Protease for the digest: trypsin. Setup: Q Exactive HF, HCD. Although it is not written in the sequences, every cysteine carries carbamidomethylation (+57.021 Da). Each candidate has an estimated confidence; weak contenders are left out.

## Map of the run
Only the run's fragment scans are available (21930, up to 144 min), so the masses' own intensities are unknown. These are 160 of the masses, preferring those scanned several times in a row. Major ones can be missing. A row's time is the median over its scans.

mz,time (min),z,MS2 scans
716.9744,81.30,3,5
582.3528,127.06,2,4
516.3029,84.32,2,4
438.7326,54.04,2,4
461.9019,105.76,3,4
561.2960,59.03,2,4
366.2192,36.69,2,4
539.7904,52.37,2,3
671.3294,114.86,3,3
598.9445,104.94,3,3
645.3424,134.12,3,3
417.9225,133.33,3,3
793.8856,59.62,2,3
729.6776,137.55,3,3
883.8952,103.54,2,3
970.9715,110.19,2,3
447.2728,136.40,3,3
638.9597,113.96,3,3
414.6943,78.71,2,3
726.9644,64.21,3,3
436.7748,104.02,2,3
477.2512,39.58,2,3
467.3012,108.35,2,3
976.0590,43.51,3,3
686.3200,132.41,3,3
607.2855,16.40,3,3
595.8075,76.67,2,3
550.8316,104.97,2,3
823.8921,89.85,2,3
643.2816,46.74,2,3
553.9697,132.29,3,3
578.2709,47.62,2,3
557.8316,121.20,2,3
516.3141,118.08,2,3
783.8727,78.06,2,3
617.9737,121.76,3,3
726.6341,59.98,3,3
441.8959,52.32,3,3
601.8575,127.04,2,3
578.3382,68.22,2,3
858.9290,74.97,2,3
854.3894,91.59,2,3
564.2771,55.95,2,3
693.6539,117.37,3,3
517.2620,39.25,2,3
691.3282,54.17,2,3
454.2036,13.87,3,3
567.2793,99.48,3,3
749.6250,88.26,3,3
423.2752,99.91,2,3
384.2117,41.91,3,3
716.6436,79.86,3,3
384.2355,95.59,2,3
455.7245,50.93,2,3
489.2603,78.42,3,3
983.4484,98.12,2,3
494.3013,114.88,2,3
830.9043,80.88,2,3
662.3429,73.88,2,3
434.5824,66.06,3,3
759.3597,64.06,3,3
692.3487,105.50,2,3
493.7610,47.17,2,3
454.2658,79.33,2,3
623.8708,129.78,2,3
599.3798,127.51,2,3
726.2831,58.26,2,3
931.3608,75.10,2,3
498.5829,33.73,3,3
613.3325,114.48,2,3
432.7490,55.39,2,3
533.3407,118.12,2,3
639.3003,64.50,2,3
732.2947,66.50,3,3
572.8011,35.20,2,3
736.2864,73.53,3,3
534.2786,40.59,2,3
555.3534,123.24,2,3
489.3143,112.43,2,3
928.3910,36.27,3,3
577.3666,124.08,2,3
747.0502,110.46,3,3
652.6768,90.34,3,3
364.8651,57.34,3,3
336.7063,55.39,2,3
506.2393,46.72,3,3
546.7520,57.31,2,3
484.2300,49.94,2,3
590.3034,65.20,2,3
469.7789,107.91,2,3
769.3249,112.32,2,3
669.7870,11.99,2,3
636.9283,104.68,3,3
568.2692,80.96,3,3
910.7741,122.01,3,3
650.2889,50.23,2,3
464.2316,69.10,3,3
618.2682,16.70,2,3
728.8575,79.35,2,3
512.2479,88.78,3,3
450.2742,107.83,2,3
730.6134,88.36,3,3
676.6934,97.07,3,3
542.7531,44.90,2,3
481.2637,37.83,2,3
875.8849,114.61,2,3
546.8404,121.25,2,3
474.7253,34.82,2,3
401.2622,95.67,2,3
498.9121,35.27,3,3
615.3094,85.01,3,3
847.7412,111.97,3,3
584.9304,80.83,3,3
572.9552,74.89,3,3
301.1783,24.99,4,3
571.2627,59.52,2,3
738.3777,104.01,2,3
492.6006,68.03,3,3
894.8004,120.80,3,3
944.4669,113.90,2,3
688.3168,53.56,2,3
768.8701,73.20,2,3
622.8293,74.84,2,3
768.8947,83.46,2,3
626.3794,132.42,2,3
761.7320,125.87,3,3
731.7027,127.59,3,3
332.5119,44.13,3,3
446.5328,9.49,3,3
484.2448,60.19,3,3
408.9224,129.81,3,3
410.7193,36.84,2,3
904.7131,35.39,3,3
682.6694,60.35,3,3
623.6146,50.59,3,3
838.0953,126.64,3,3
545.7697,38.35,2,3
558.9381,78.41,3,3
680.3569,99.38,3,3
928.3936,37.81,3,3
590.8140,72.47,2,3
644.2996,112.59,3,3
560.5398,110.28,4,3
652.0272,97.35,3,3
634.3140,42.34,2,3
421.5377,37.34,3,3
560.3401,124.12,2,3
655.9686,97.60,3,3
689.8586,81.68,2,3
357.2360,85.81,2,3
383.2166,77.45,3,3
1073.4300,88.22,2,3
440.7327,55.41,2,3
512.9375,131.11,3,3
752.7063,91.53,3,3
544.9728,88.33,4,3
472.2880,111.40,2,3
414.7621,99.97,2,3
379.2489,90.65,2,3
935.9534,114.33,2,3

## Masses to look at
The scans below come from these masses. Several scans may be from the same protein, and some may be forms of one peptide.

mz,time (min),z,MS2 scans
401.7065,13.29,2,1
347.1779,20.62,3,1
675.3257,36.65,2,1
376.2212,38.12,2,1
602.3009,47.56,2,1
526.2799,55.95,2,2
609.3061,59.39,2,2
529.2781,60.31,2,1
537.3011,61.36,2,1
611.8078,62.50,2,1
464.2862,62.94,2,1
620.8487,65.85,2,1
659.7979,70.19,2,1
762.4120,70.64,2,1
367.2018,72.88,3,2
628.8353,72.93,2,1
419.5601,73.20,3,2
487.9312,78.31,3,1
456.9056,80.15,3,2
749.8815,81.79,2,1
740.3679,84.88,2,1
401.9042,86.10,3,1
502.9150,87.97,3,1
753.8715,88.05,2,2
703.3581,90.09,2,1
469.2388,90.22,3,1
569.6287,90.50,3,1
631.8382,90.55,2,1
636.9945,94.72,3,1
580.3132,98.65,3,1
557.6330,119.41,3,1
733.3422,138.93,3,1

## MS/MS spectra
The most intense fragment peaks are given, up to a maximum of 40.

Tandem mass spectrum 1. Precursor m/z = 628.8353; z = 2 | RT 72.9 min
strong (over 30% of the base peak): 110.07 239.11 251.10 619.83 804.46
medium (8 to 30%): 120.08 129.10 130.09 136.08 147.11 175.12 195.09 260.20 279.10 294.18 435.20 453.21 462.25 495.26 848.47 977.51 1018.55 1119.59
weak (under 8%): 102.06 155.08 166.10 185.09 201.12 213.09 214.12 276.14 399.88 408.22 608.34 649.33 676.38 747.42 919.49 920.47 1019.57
Candidate sequences: {"HTVDPVLSNFK": 0.99}
Explained peaks: Imm-H = 110.07, y7+ = 804.46, prec-H2O++ = 619.83, b2+ = 239.11, y1+ = 147.11, y1-H2O+ = 129.10, b4+ = 453.21, Imm-F = 120.08, y4+ = 495.26, y9+ = 1018.55, y1-NH3+ = 130.09, y2+ = 294.18, y10+ = 1119.59, b4-H2O+ = 435.20, y5+ = 608.34, b6+ = 649.33, y3+ = 408.22, y8+ = 919.49, internal DP-CO = 185.09, internal TV = 201.12, internal DP = 213.09

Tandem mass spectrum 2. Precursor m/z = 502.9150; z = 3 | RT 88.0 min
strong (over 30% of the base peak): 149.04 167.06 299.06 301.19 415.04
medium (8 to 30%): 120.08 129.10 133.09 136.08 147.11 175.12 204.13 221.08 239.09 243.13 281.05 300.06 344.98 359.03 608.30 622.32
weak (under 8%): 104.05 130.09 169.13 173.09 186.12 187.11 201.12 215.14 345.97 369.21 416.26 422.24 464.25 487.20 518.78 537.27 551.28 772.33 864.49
Candidate sequences: {"IEEDLGDIASYPGK": 0.99}
Explained peaks: y3+ = 301.19, y6+ = 622.32, y1-H2O+ = 129.10, y1+ = 147.11, y2+ = 204.13, Imm-Y = 136.08, b2+ = 243.13, y5+ = 551.28, a2+ = 215.14, b7+ = 772.33, y2-NH3+ = 187.11, b4+ = 487.20, y1-NH3+ = 130.09, y4+ = 464.25, y2-H2O+ = 186.12

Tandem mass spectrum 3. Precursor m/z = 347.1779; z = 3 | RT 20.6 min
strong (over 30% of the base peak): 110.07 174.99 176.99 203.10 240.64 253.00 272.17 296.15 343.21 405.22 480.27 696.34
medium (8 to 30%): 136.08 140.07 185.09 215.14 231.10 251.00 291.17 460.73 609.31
Candidate sequences: {"TELSEHAPR": 0.99}
Explained peaks: a2+ = 203.10, y4++ = 240.64, y7++ = 405.22, y3+ = 343.21, y4+ = 480.27, Imm-H = 110.07, y5-H2O++ = 296.15, y6+ = 696.34, y2+ = 272.17, y8-H2O++ = 460.73, b2+ = 231.10, y5+ = 609.31

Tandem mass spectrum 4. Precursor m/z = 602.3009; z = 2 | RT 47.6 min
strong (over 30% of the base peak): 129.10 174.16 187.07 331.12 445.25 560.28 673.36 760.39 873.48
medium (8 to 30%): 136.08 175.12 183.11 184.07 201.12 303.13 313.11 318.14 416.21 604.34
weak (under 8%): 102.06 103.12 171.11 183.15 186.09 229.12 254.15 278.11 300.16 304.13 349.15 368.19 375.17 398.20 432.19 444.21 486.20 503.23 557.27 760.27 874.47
Candidate sequences: {"GSGEISLN[Deamidated]GAAAR": 0.99}
Explained peaks: y8+ = 760.39, y6+ = 560.28, y5+ = 445.25, internal GE = 187.07, y9+ = 873.48, b4+ = 331.12, y7+ = 673.36, b3-H2O+ = 184.07, y1+ = 175.12, b4-H2O+ = 313.11, a5+ = 416.21, a4+ = 303.13, internal IS = 201.12, internal IS-H2O = 183.11, internal LN[Deamidated] = 229.12, internal GEI = 300.16, Imm-E = 102.06, b5+ = 444.21

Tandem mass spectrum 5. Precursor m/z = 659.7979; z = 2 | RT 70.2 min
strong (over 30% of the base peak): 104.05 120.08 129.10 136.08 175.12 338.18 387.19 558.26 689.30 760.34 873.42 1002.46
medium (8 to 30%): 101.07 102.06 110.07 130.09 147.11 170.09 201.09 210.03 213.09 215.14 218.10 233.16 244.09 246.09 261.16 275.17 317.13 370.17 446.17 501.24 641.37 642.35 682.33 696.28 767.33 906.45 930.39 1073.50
Candidate sequences: {"GGMAELAMGNPDR": 0.99}
Explained peaks: y7+ = 760.34, y1+ = 175.12, y5+ = 558.26, y8+ = 873.42, y6+ = 689.30, Imm-M = 104.05, y9+ = 1002.46, y3+ = 387.19, b3+ = 246.09, y3-NH3+ = 370.17, internal AE = 201.09, y10+ = 1073.50, y4+ = 501.24, internal PD = 213.09, a3+ = 218.10, b5+ = 446.17, Imm-E = 102.06, b4+ = 317.13

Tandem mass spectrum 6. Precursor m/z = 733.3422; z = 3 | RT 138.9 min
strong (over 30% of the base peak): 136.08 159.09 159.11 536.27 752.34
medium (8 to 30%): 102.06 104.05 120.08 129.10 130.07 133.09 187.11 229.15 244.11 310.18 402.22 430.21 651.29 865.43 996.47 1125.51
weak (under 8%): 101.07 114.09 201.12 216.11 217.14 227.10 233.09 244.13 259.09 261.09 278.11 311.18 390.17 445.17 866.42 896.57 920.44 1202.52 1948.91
Candidate sequences: {"SVGWIAQW[Oxidation]EEMITDPEYK": 0.85, "SVGWIAQWEEM[Oxidation]ITDPEYK": 0.10}
Same sequence; the site is what is uncertain.
Explained peaks for the leading candidate: y4+ = 536.27, a2+ = 159.11, Imm-W = 159.09, y6+ = 752.34, Imm-Y = 136.08, y2+ = 310.18, b2+ = 187.11, y7+ = 865.43, Imm-M = 104.05, internal GW = 244.11, y1-H2O+ = 129.10, Imm-E = 102.06, b4+ = 430.21, y9+ = 1125.51, y8+ = 996.47, y5+ = 651.29, internal PE = 227.10, internal PEY = 390.17, Imm-Q = 101.07, internal EE = 259.09, b10+ = 1202.52, internal EM = 261.09, b3+ = 244.13, internal GW-CO = 216.11

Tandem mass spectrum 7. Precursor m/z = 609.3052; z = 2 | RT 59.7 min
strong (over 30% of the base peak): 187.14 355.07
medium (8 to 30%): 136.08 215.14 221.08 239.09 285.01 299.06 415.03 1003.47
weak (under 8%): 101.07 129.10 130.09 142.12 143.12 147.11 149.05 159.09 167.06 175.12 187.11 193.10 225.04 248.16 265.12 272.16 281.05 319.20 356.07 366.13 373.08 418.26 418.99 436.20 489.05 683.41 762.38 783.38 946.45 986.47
Candidate sequences: {"TIGYSYDVATK": 0.99}
Explained peaks: a2+ = 187.14, y9+ = 1003.47, Imm-Y = 136.08, b2+ = 215.14, b3+ = 272.16, y3+ = 319.20, y7+ = 783.38, y2+ = 248.16, y1-H2O+ = 129.10, y1+ = 147.11, y4+ = 418.26, y8+ = 946.45, y1-NH3+ = 130.09, internal SYD = 366.13

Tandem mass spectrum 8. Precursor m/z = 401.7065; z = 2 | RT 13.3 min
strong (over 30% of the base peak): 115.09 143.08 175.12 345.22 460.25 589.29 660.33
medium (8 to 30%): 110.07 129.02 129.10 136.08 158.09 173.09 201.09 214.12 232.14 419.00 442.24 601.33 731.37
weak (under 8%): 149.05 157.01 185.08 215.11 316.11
Candidate sequences: {"AAAEDIGR": 0.99}
Explained peaks: y6+ = 660.33, a2+ = 115.09, b2+ = 143.08, y3+ = 345.22, y4+ = 460.25, y5+ = 589.29, y1+ = 175.12, internal AE = 201.09, internal AE-CO = 173.09, y2+ = 232.14, y7+ = 731.37, b3+ = 214.12, y4-H2O+ = 442.24, y1-NH3+ = 158.09, internal AED = 316.11, y2-NH3+ = 215.11

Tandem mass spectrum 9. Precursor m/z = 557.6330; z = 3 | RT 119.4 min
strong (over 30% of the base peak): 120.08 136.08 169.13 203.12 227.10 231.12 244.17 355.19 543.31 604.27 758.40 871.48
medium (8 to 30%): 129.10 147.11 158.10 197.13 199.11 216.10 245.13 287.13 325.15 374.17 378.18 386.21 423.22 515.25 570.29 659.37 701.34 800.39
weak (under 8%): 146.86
Candidate sequences: {"MVFPEPVISQAVEPK": 0.99}
Explained peaks: y2+ = 244.17, a2+ = 203.12, y7+ = 758.40, internal PE = 227.10, Imm-F = 120.08, internal PV-CO = 169.13, b2+ = 231.12, y5+ = 543.31, b5+ = 604.27, y3-H2O+ = 355.19, y8+ = 871.48, b3+ = 378.18, internal FPE = 374.17, internal PEPV = 423.22, internal PE-CO = 199.11, internal PV = 197.13, b7+ = 800.39, y1-H2O+ = 129.10, y1+ = 147.11, internal SQA = 287.13, internal FP = 245.13, b6+ = 701.34, internal SQ = 216.10

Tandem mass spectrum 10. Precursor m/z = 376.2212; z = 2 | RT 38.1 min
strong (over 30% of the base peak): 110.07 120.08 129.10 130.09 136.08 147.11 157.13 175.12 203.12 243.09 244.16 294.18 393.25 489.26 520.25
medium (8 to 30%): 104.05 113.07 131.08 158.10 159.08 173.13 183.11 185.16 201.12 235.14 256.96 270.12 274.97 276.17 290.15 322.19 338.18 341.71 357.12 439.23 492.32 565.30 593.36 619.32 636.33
Candidate sequences: {"ASTVVFK": 0.98}
Explained peaks: y1-H2O+ = 129.10, Imm-F = 120.08, y1+ = 147.11, y2+ = 294.18, y1-NH3+ = 130.09, y3+ = 393.25, a2+ = 131.08, y5+ = 593.36, b2+ = 159.08, y4+ = 492.32

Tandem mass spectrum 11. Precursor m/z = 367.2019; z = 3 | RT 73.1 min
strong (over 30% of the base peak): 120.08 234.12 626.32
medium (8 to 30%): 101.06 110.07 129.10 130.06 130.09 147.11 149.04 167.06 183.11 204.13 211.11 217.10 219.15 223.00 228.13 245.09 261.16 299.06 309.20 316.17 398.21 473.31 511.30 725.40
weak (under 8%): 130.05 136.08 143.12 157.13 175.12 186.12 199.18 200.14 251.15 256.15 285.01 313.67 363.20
Candidate sequences: {"LNFVDLHNK": 0.99}
Explained peaks: Imm-F = 120.08, y5+ = 626.32, y1+ = 147.11, Imm-H = 110.07, y6+ = 725.40, y1-H2O+ = 129.10, y2+ = 261.16, y3+ = 398.21, b2+ = 228.13, b2-NH3+ = 211.11, y1-NH3+ = 130.09, y4+ = 511.30, y4++ = 256.15, internal LH = 251.15, y5++ = 313.67, a2+ = 200.14, y6++ = 363.20

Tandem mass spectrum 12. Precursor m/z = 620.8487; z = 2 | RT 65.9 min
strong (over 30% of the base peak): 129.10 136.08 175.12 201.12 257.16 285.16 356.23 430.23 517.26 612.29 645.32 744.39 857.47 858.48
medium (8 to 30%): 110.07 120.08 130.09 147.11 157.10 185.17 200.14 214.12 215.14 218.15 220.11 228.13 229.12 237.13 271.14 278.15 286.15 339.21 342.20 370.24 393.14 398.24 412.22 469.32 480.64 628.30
Candidate sequences: {"VGGGLLVQSPDAK": 0.99}
Explained peaks: y8+ = 857.47, a2+ = 129.10, y7+ = 744.39, y4+ = 430.23, y5+ = 517.26, y6+ = 645.32, internal GGGL = 285.16, y2-NH3+ = 201.12, y1+ = 147.11, b2+ = 157.10, y2+ = 218.15, y1-NH3+ = 130.09, internal VQ = 228.13, b4+ = 271.14, b3+ = 214.12, y6-NH3+ = 628.30, y2-H2O+ = 200.14, y4-H2O+ = 412.22

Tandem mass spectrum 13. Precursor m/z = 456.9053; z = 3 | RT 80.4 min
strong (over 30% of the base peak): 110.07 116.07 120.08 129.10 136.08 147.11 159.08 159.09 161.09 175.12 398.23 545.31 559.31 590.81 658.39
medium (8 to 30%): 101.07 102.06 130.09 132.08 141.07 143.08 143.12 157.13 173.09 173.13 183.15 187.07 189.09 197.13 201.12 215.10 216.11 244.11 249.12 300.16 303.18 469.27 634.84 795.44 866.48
Candidate sequences: {"TSGWAAHVIE[Methyl]QR": 0.80}
Explained peaks: Imm-H = 110.07, a2+ = 161.09, y5+ = 658.39, y1+ = 175.12, Imm-W = 159.09, y6++ = 398.23, y10++ = 590.81, y6+ = 795.44, b2+ = 189.09, y2+ = 303.18, y8++ = 469.27, y7+ = 866.48, Imm-Q = 101.07

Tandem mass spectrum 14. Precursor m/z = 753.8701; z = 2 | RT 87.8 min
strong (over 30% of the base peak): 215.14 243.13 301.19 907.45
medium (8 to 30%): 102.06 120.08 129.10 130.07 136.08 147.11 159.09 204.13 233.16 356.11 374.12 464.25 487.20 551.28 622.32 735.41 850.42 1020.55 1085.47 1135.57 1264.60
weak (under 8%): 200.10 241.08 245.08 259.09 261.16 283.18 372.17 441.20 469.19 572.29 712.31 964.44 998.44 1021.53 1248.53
Same neutral mass as scan 2, at another charge and at about the same time. The peaks in common include that scan's b2+, b4+, y1+, y2+, y3+, y4+, y5+ and y6+.
Candidate sequences: {"IEEDLGDIASYPGK": 0.99}
Explained peaks: y3+ = 301.19, a2+ = 215.14, b2+ = 243.13, y9+ = 907.45, Imm-Y = 136.08, y12+ = 1264.60, b4+ = 487.20, y6+ = 622.32, y5+ = 551.28, y1+ = 147.11, y1-H2O+ = 129.10, y4+ = 464.25, y2+ = 204.13, y7+ = 735.41, y10+ = 1020.55, y11+ = 1135.57, internal EED-H2O = 356.11, internal EED = 374.12, y8+ = 850.42, Imm-E = 102.06, b4-H2O+ = 469.19, y3-H2O+ = 283.18, internal ED = 245.08, internal EE = 259.09, b3+ = 372.17, internal EE-H2O = 241.08

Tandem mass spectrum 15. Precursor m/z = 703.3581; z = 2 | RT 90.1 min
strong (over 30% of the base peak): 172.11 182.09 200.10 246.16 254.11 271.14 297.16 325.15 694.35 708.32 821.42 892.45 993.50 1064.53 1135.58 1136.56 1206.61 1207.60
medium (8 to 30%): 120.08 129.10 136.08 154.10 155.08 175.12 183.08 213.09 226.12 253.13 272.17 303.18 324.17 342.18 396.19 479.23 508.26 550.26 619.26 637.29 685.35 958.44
Candidate sequences: {"QAAAATALAEFDAR": 0.40, "QAAATAALAEFDAR": 0.30}
The peaks leave doubt about the order of one residue pair.
Explained peaks for the leading candidate: y2+ = 246.16, y9+ = 993.50, b2+ = 200.10, y10+ = 1064.53, y12+ = 1206.61, y8+ = 892.45, b4-NH3+ = 325.15, y7+ = 821.42, y6+ = 708.32, y11+ = 1135.58, b3+ = 271.14, prec-H2O++ = 694.35, a2+ = 172.11, b3-NH3+ = 254.11, b2-H2O+ = 182.09, y1+ = 175.12, b4-H2O+ = 324.17, b3-H2O+ = 253.13, y5+ = 637.29, b5-NH3+ = 396.19, Imm-F = 120.08, b4+ = 342.18, b2-NH3+ = 183.08, y4+ = 508.26

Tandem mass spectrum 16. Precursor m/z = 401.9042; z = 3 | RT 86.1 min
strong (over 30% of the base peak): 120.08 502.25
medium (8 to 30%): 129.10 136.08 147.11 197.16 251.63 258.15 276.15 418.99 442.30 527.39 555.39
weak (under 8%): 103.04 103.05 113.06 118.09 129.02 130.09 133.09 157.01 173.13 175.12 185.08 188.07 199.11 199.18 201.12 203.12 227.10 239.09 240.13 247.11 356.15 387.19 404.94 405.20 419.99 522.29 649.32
Candidate sequences: {"KITVLFPEEK": 0.99}
Explained peaks: Imm-F = 120.08, y4+ = 502.25, y1-H2O+ = 129.10, y4++ = 251.63, y2+ = 276.15, b5+ = 555.39, b4+ = 442.30, y2-H2O+ = 258.15, y1+ = 147.11, a5+ = 527.39, y3-H2O+ = 387.19, internal PE = 227.10, internal TV-CO = 173.13, internal TV = 201.12, internal PEE = 356.15, y3+ = 405.20, internal PE-CO = 199.11, y5+ = 649.32, y1-NH3+ = 130.09

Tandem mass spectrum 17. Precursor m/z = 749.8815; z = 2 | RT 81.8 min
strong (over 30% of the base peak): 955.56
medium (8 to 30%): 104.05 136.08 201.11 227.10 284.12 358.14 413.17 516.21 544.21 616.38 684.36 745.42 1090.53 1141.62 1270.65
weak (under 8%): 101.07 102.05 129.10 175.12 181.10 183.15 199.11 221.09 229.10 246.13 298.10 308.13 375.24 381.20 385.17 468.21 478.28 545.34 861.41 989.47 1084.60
Candidate sequences: {"MPEGEPIEAGIVTR": 0.99}
Explained peaks: y9+ = 955.56, internal PEGE = 413.17, b5+ = 544.21, y13++ = 684.36, y11+ = 1141.62, internal PE = 227.10, y7+ = 745.42, Imm-M = 104.05, y12+ = 1270.65, y6+ = 616.38, b3+ = 358.14, internal PEG = 284.12, a5+ = 516.21, a2+ = 201.11, y5+ = 545.34, y10+ = 1084.60, b2+ = 229.10, y1+ = 175.12, Imm-E = 102.05, y9++ = 478.28, internal PE-CO = 199.11, y3+ = 375.24

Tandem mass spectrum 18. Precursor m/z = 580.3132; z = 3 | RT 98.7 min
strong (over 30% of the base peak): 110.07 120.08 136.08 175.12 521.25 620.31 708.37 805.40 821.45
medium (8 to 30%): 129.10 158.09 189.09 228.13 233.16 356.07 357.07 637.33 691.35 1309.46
Candidate sequences: {"VVHTEAALINAVNMTR": 0.99}
Explained peaks: b7+ = 708.37, y4+ = 521.25, y5+ = 620.31, y7+ = 805.40, Imm-H = 110.07, b8+ = 821.45, y1+ = 175.12, y6+ = 691.35, b6+ = 637.33, y1-NH3+ = 158.09, internal IN = 228.13

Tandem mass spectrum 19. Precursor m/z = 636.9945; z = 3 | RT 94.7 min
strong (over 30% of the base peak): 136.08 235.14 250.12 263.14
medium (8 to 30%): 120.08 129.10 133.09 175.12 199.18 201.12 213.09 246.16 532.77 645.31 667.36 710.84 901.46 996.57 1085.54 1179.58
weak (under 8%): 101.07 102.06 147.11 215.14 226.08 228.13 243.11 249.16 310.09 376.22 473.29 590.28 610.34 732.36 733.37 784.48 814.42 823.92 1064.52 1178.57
Candidate sequences: {"VYLINQNYSFGHQVAR": 0.99}
Explained peaks: Imm-Y = 136.08, b2+ = 263.14, a2+ = 235.14, y8+ = 901.46, y1+ = 175.12, Imm-F = 120.08, y12++ = 710.84, y2+ = 246.16, y11-NH3++ = 645.31, y6+ = 667.36, y10+ isotope = 1179.58, y9++ = 532.77, Imm-Q = 101.07, internal NQ = 243.11, y14++ = 823.92, y4+ = 473.29, y10+ = 1178.57, y5+ = 610.34, b3+ = 376.22, y7+ = 814.42, internal IN = 228.13, y9+ = 1064.52

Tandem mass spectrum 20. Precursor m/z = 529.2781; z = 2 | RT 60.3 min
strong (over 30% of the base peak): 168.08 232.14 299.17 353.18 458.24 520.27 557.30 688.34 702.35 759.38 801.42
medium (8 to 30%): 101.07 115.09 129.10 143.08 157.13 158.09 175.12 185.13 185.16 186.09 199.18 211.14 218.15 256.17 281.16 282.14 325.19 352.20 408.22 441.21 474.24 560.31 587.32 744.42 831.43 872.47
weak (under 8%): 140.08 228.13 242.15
Candidate sequences: {"QGLAMVPEGR": 0.99}
Explained peaks: y4+ = 458.24, y7+ = 759.38, b4-NH3+ = 353.18, y6+ = 688.34, prec-H2O++ = 520.27, y5+ = 557.30, y2+ = 232.14, b2-H2O+ = 168.08, b3+ = 299.17, b3-NH3+ = 282.14, b2+ = 186.09, y8+ = 872.47, internal LA-CO = 157.13, y1+ = 175.12, a1+ = 101.07, y4-NH3+ = 441.21, internal LA = 185.13, b3-H2O+ = 281.16, b4-H2O+ = 352.20, a2+ = 158.09, internal GLA = 242.15

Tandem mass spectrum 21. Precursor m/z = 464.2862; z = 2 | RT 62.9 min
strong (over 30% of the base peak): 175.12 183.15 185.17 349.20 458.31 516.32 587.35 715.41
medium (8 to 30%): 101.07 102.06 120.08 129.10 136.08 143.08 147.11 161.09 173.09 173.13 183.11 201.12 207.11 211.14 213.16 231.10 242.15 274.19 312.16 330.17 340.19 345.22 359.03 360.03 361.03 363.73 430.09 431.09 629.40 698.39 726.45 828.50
Candidate sequences: {"VLQELAVR": 0.99}
Explained peaks: a2+ = 185.17, y6+ = 715.41, y5+ = 587.35, y1+ = 175.12, y6-H2O++ = 349.20, y4+ = 458.31, y6-NH3+ = 698.39, Imm-E = 102.06, y3+ = 345.22, Imm-Q = 101.07, b2+ = 213.16, internal LQ = 242.15, y7+ = 828.50, y2+ = 274.19

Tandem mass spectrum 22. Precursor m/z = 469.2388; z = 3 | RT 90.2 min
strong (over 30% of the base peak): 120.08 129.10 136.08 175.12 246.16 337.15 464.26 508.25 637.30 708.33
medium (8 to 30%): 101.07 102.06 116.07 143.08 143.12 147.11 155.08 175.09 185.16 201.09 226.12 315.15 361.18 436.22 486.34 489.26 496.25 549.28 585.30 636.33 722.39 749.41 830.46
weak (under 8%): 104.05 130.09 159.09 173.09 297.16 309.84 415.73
Candidate sequences: {"QAAATAALAEFDAR": 0.99}
Explained peaks: y2+ = 246.16, Imm-F = 120.08, y6+ = 708.33, y1+ = 175.12, y4+ = 508.25, y5+ = 637.30, a1+ = 101.07, Imm-E = 102.06, b6-H2O+ = 496.25, y3+ = 361.18, b7+ = 585.30, internal AE = 201.09, internal AT-H2O = 155.08, internal AA = 143.08, internal AT = 173.09

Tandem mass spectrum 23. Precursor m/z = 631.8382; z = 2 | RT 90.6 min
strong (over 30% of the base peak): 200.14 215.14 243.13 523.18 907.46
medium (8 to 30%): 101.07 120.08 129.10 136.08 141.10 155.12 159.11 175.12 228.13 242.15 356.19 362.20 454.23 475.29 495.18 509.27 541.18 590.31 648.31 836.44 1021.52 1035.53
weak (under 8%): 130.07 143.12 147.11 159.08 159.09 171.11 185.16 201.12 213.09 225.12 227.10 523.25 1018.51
Candidate sequences: {"NIQAFVDIQSK": 0.99}
Explained peaks: a2+ = 200.14, Imm-F = 120.08, y1-H2O+ = 129.10, b2+ = 228.13, y9+ = 1035.53, y4+ = 475.29, Imm-Q = 101.07, y5+ = 590.31, b3+ = 356.19, y7+ = 836.44, y3+ = 362.20, y9-H2O++ = 509.27, y9-NH3+ = 1018.51, y1+ = 147.11

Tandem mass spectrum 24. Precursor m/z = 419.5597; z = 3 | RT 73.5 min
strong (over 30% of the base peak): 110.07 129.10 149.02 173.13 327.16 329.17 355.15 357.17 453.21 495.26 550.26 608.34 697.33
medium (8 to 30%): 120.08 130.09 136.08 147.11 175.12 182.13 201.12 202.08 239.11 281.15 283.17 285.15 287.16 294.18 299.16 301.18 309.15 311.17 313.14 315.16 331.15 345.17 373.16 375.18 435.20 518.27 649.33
The same neutral mass as scan 1, in a different charge state. The peaks in common include scan 1's b2+, b4+, b6+, y1+, y2+, y4+ and y5+.
Candidate sequences: {"HTVDPVLSNFK": 0.99}
Explained peaks: b4+ = 453.21, y5+ = 608.34, y1-H2O+ = 129.10, Imm-H = 110.07, b5+ = 550.26, y4+ = 495.26, b4-H2O+ = 435.20, y1+ = 147.11, y2+ = 294.18, Imm-F = 120.08, b2+ = 239.11, y1-NH3+ = 130.09, b6+ = 649.33

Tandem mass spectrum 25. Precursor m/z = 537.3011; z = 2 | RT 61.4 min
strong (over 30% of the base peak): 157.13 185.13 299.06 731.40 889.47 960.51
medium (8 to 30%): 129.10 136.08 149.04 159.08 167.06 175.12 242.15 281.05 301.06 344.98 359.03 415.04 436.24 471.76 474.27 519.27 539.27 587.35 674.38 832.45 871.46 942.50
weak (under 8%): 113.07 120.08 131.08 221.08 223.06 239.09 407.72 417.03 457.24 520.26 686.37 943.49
Candidate sequences: {"IAGTGSLGLER": 0.99}
Explained peaks: y9+ = 889.47, a2+ = 157.13, y10+ = 960.51, b2+ = 185.13, y7+ = 731.40, y4+ = 474.27, y1+ = 175.12, y9-H2O++ = 436.24, y8+ = 832.45, b3+ = 242.15, y5+ = 587.35, y6+ = 674.38, y9-H2O+ = 871.46, y10-H2O++ = 471.76, internal GT = 159.08, y10-H2O+ = 942.50, internal GT-CO = 131.08, y10-NH3+ = 943.49, y8-H2O++ = 407.72, y4-NH3+ = 457.24

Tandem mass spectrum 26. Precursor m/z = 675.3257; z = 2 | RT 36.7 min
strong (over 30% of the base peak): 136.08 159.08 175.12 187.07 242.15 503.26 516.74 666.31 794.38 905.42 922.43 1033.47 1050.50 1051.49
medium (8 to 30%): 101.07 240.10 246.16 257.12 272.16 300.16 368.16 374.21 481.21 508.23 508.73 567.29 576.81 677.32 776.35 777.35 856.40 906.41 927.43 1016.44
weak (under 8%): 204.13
Candidate sequences: {"DAIQQQYEQAR": 0.99}
Explained peaks: y7+ = 922.43, y8+ = 1050.50, y6+ = 794.38, y5+ = 666.31, y8-H2O++ = 516.74, b2+ = 187.07, y1+ = 175.12, Imm-Y = 136.08, a2+ = 159.08, y4+ = 503.26, y8-NH3+ = 1033.47, internal IQ = 242.15, y7-NH3+ = 905.42, y3+ = 374.21, Imm-Q = 101.07, b3+ = 300.16, internal QQ = 257.12, y2+ = 246.16, y6-NH3+ = 777.35, a3+ = 272.16

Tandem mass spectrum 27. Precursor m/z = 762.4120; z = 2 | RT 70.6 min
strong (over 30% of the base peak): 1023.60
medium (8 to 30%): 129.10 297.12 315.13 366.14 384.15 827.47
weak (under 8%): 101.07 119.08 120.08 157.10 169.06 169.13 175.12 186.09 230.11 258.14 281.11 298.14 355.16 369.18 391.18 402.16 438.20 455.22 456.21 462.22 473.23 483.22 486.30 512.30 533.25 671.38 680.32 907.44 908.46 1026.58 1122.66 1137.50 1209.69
Candidate sequences: {"EGQSVPVGVGQPTLR": 0.99}
Explained peaks: y10+ = 1023.60, b4-H2O+ = 384.15, internal VG-CO = 129.10, b3-H2O+ = 297.12, b3+ = 315.13, y8+ = 827.47, Imm-Q = 101.07, b5-H2O+ = 483.22, y6+ = 671.38, y10++ = 512.30, internal GQ = 186.09, b7-NH3+ = 680.32, y4+ = 486.30, y12+ = 1209.69, y1+ = 175.12, b4+ = 402.16, internal VG = 157.10, b2-H2O+ = 169.06, y11+ = 1122.66

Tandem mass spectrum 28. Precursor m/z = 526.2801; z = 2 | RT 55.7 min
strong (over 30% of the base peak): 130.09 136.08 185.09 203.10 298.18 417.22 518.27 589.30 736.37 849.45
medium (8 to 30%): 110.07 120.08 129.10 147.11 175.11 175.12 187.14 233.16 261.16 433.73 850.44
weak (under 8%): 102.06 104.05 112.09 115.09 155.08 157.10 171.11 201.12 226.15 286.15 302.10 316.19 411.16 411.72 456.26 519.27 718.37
Candidate sequences: {"TTLFATGGAGR": 0.99}
Explained peaks: y7+ = 589.30, y8+ = 736.37, y6+ = 518.27, b2-H2O+ = 185.09, b3-H2O+ = 298.18, y9+ = 849.45, b2+ = 203.10, y5+ = 417.22, a2+ = 175.11, Imm-F = 120.08, internal LF-CO = 233.16, y1+ = 175.12, internal LF = 261.16, y8-H2O+ = 718.37, b3+ = 316.19, Imm-R-NH3 = 112.09, y3-NH3+ = 286.15

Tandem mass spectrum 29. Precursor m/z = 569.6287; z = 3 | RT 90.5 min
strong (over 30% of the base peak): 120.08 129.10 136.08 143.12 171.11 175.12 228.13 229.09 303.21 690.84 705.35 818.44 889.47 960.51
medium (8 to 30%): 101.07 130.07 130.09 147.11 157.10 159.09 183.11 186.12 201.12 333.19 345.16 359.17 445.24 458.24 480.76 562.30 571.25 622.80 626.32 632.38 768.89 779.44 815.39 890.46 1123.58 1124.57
Candidate sequences: {"VAGVEGAYAALSEADKR": 0.99}
Explained peaks: a2+ = 143.12, internal GV-CO = 129.10, b2+ = 171.11, y2+ = 303.21, Imm-Y = 136.08, y6+ = 705.35, y8+ = 889.47, y13++ = 690.84, y9+ = 960.51, b3+ = 228.13, y7+ = 818.44, y1+ = 175.12, y12++ = 626.32, internal GV = 157.10, y15++ = 768.89, internal LS = 201.12, y10+ = 1123.58, internal LS-H2O = 183.11, y8++ = 445.24, y9++ = 480.76

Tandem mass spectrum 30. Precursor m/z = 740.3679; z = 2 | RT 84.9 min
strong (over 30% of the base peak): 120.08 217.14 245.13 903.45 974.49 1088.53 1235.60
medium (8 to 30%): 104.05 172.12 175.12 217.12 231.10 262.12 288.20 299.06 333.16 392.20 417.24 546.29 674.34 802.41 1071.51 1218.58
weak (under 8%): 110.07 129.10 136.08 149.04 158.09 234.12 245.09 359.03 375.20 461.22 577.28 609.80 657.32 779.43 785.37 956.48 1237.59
Candidate sequences: {"MLFNATQQEELR": 0.99}
Explained peaks: a2+ = 217.14, y7+ = 903.45, Imm-F = 120.08, b2+ = 245.13, y9+ = 1088.53, y8+ = 974.49, y10+ = 1235.60, y6+ = 802.41, y5+ = 674.34, internal FN = 262.12, y2+ = 288.20, y1+ = 175.12, y4+ = 546.29, y9-NH3+ = 1071.51, Imm-M = 104.05, y10-NH3+ = 1218.58, internal FNA = 333.16, y3+ = 417.24, b3+ = 392.20, b5+ = 577.28, internal LFN = 375.20, y1-NH3+ = 158.09, y10-NH3++ = 609.80, y6-NH3+ = 785.37, y5-NH3+ = 657.32, internal FN-CO = 234.12, y8-H2O+ = 956.48

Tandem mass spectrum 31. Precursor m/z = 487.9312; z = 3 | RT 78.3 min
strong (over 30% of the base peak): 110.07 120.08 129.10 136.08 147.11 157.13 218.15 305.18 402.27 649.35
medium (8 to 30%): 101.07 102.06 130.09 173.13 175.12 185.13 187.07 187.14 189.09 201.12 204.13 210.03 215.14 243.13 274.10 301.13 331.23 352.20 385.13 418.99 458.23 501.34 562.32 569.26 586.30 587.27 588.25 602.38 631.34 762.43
Candidate sequences: {"ALESGEIISGTVTGK": 0.99}
Explained peaks: y7+ = 649.35, a2+ = 157.13, y1-H2O+ = 129.10, y3+ = 305.18, y1+ = 147.11, b6+ = 587.27, y6+ = 562.32, b2+ = 185.13, y8+ = 762.43, y2+ = 204.13, Imm-E = 102.06, y1-NH3+ = 130.09, b6-H2O+ = 569.26, internal ESG = 274.10, y7-H2O+ = 631.34, b5+ = 458.23

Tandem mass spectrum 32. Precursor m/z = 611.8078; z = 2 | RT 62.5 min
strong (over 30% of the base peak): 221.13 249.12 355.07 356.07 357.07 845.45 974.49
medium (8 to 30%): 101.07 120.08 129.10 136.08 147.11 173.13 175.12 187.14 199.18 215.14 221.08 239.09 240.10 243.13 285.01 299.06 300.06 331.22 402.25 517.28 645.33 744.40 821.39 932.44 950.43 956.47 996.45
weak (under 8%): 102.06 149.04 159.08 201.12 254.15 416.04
Candidate sequences: {"TFETVQDLNR": 0.99}
Explained peaks: a2+ = 221.13, y8+ = 974.49, y7+ = 845.45, b2+ = 249.12, y5+ = 645.33, Imm-F = 120.08, y1+ = 175.12, y6+ = 744.40, y3+ = 402.25, y4+ = 517.28, y8-H2O+ = 956.47, Imm-Q = 101.07, Imm-E = 102.06

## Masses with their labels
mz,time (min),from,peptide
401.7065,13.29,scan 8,AAAEDIGR
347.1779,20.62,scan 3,TELSEHAPR
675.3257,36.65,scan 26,DAIQQQYEQAR
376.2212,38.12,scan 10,ASTVVFK
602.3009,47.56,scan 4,GSGEISLN[Deamidated]GAAAR
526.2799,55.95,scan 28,TTLFATGGAGR
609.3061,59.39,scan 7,TIGYSYDVATK
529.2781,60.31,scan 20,QGLAMVPEGR
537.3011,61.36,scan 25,IAGTGSLGLER
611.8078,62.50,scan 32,TFETVQDLNR
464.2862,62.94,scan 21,VLQELAVR
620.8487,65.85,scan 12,VGGGLLVQSPDAK
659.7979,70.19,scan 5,GGMAELAMGNPDR
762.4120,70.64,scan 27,EGQSVPVGVGQPTLR
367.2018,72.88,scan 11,LNFVDLHNK
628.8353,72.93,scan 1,HTVDPVLSNFK
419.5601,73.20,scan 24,HTVDPVLSNFK
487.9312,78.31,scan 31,ALESGEIISGTVTGK
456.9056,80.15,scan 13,TSGWAAHVIE[Methyl]QR (uncertain)
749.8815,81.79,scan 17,MPEGEPIEAGIVTR
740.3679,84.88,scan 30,MLFNATQQEELR
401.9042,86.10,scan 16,KITVLFPEEK
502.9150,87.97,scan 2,IEEDLGDIASYPGK
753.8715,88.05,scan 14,IEEDLGDIASYPGK
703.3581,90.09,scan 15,QAAAATALAEFDAR (only a guess)
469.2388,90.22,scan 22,QAAATAALAEFDAR
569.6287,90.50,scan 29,VAGVEGAYAALSEADKR
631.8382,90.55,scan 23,NIQAFVDIQSK
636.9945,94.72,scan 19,VYLINQNYSFGHQVAR
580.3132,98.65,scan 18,VVHTEAALINAVNMTR
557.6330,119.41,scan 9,MVFPEPVISQAVEPK
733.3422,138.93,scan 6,SVGWIAQW[Oxidation]EEMITDPEYK (site uncertain)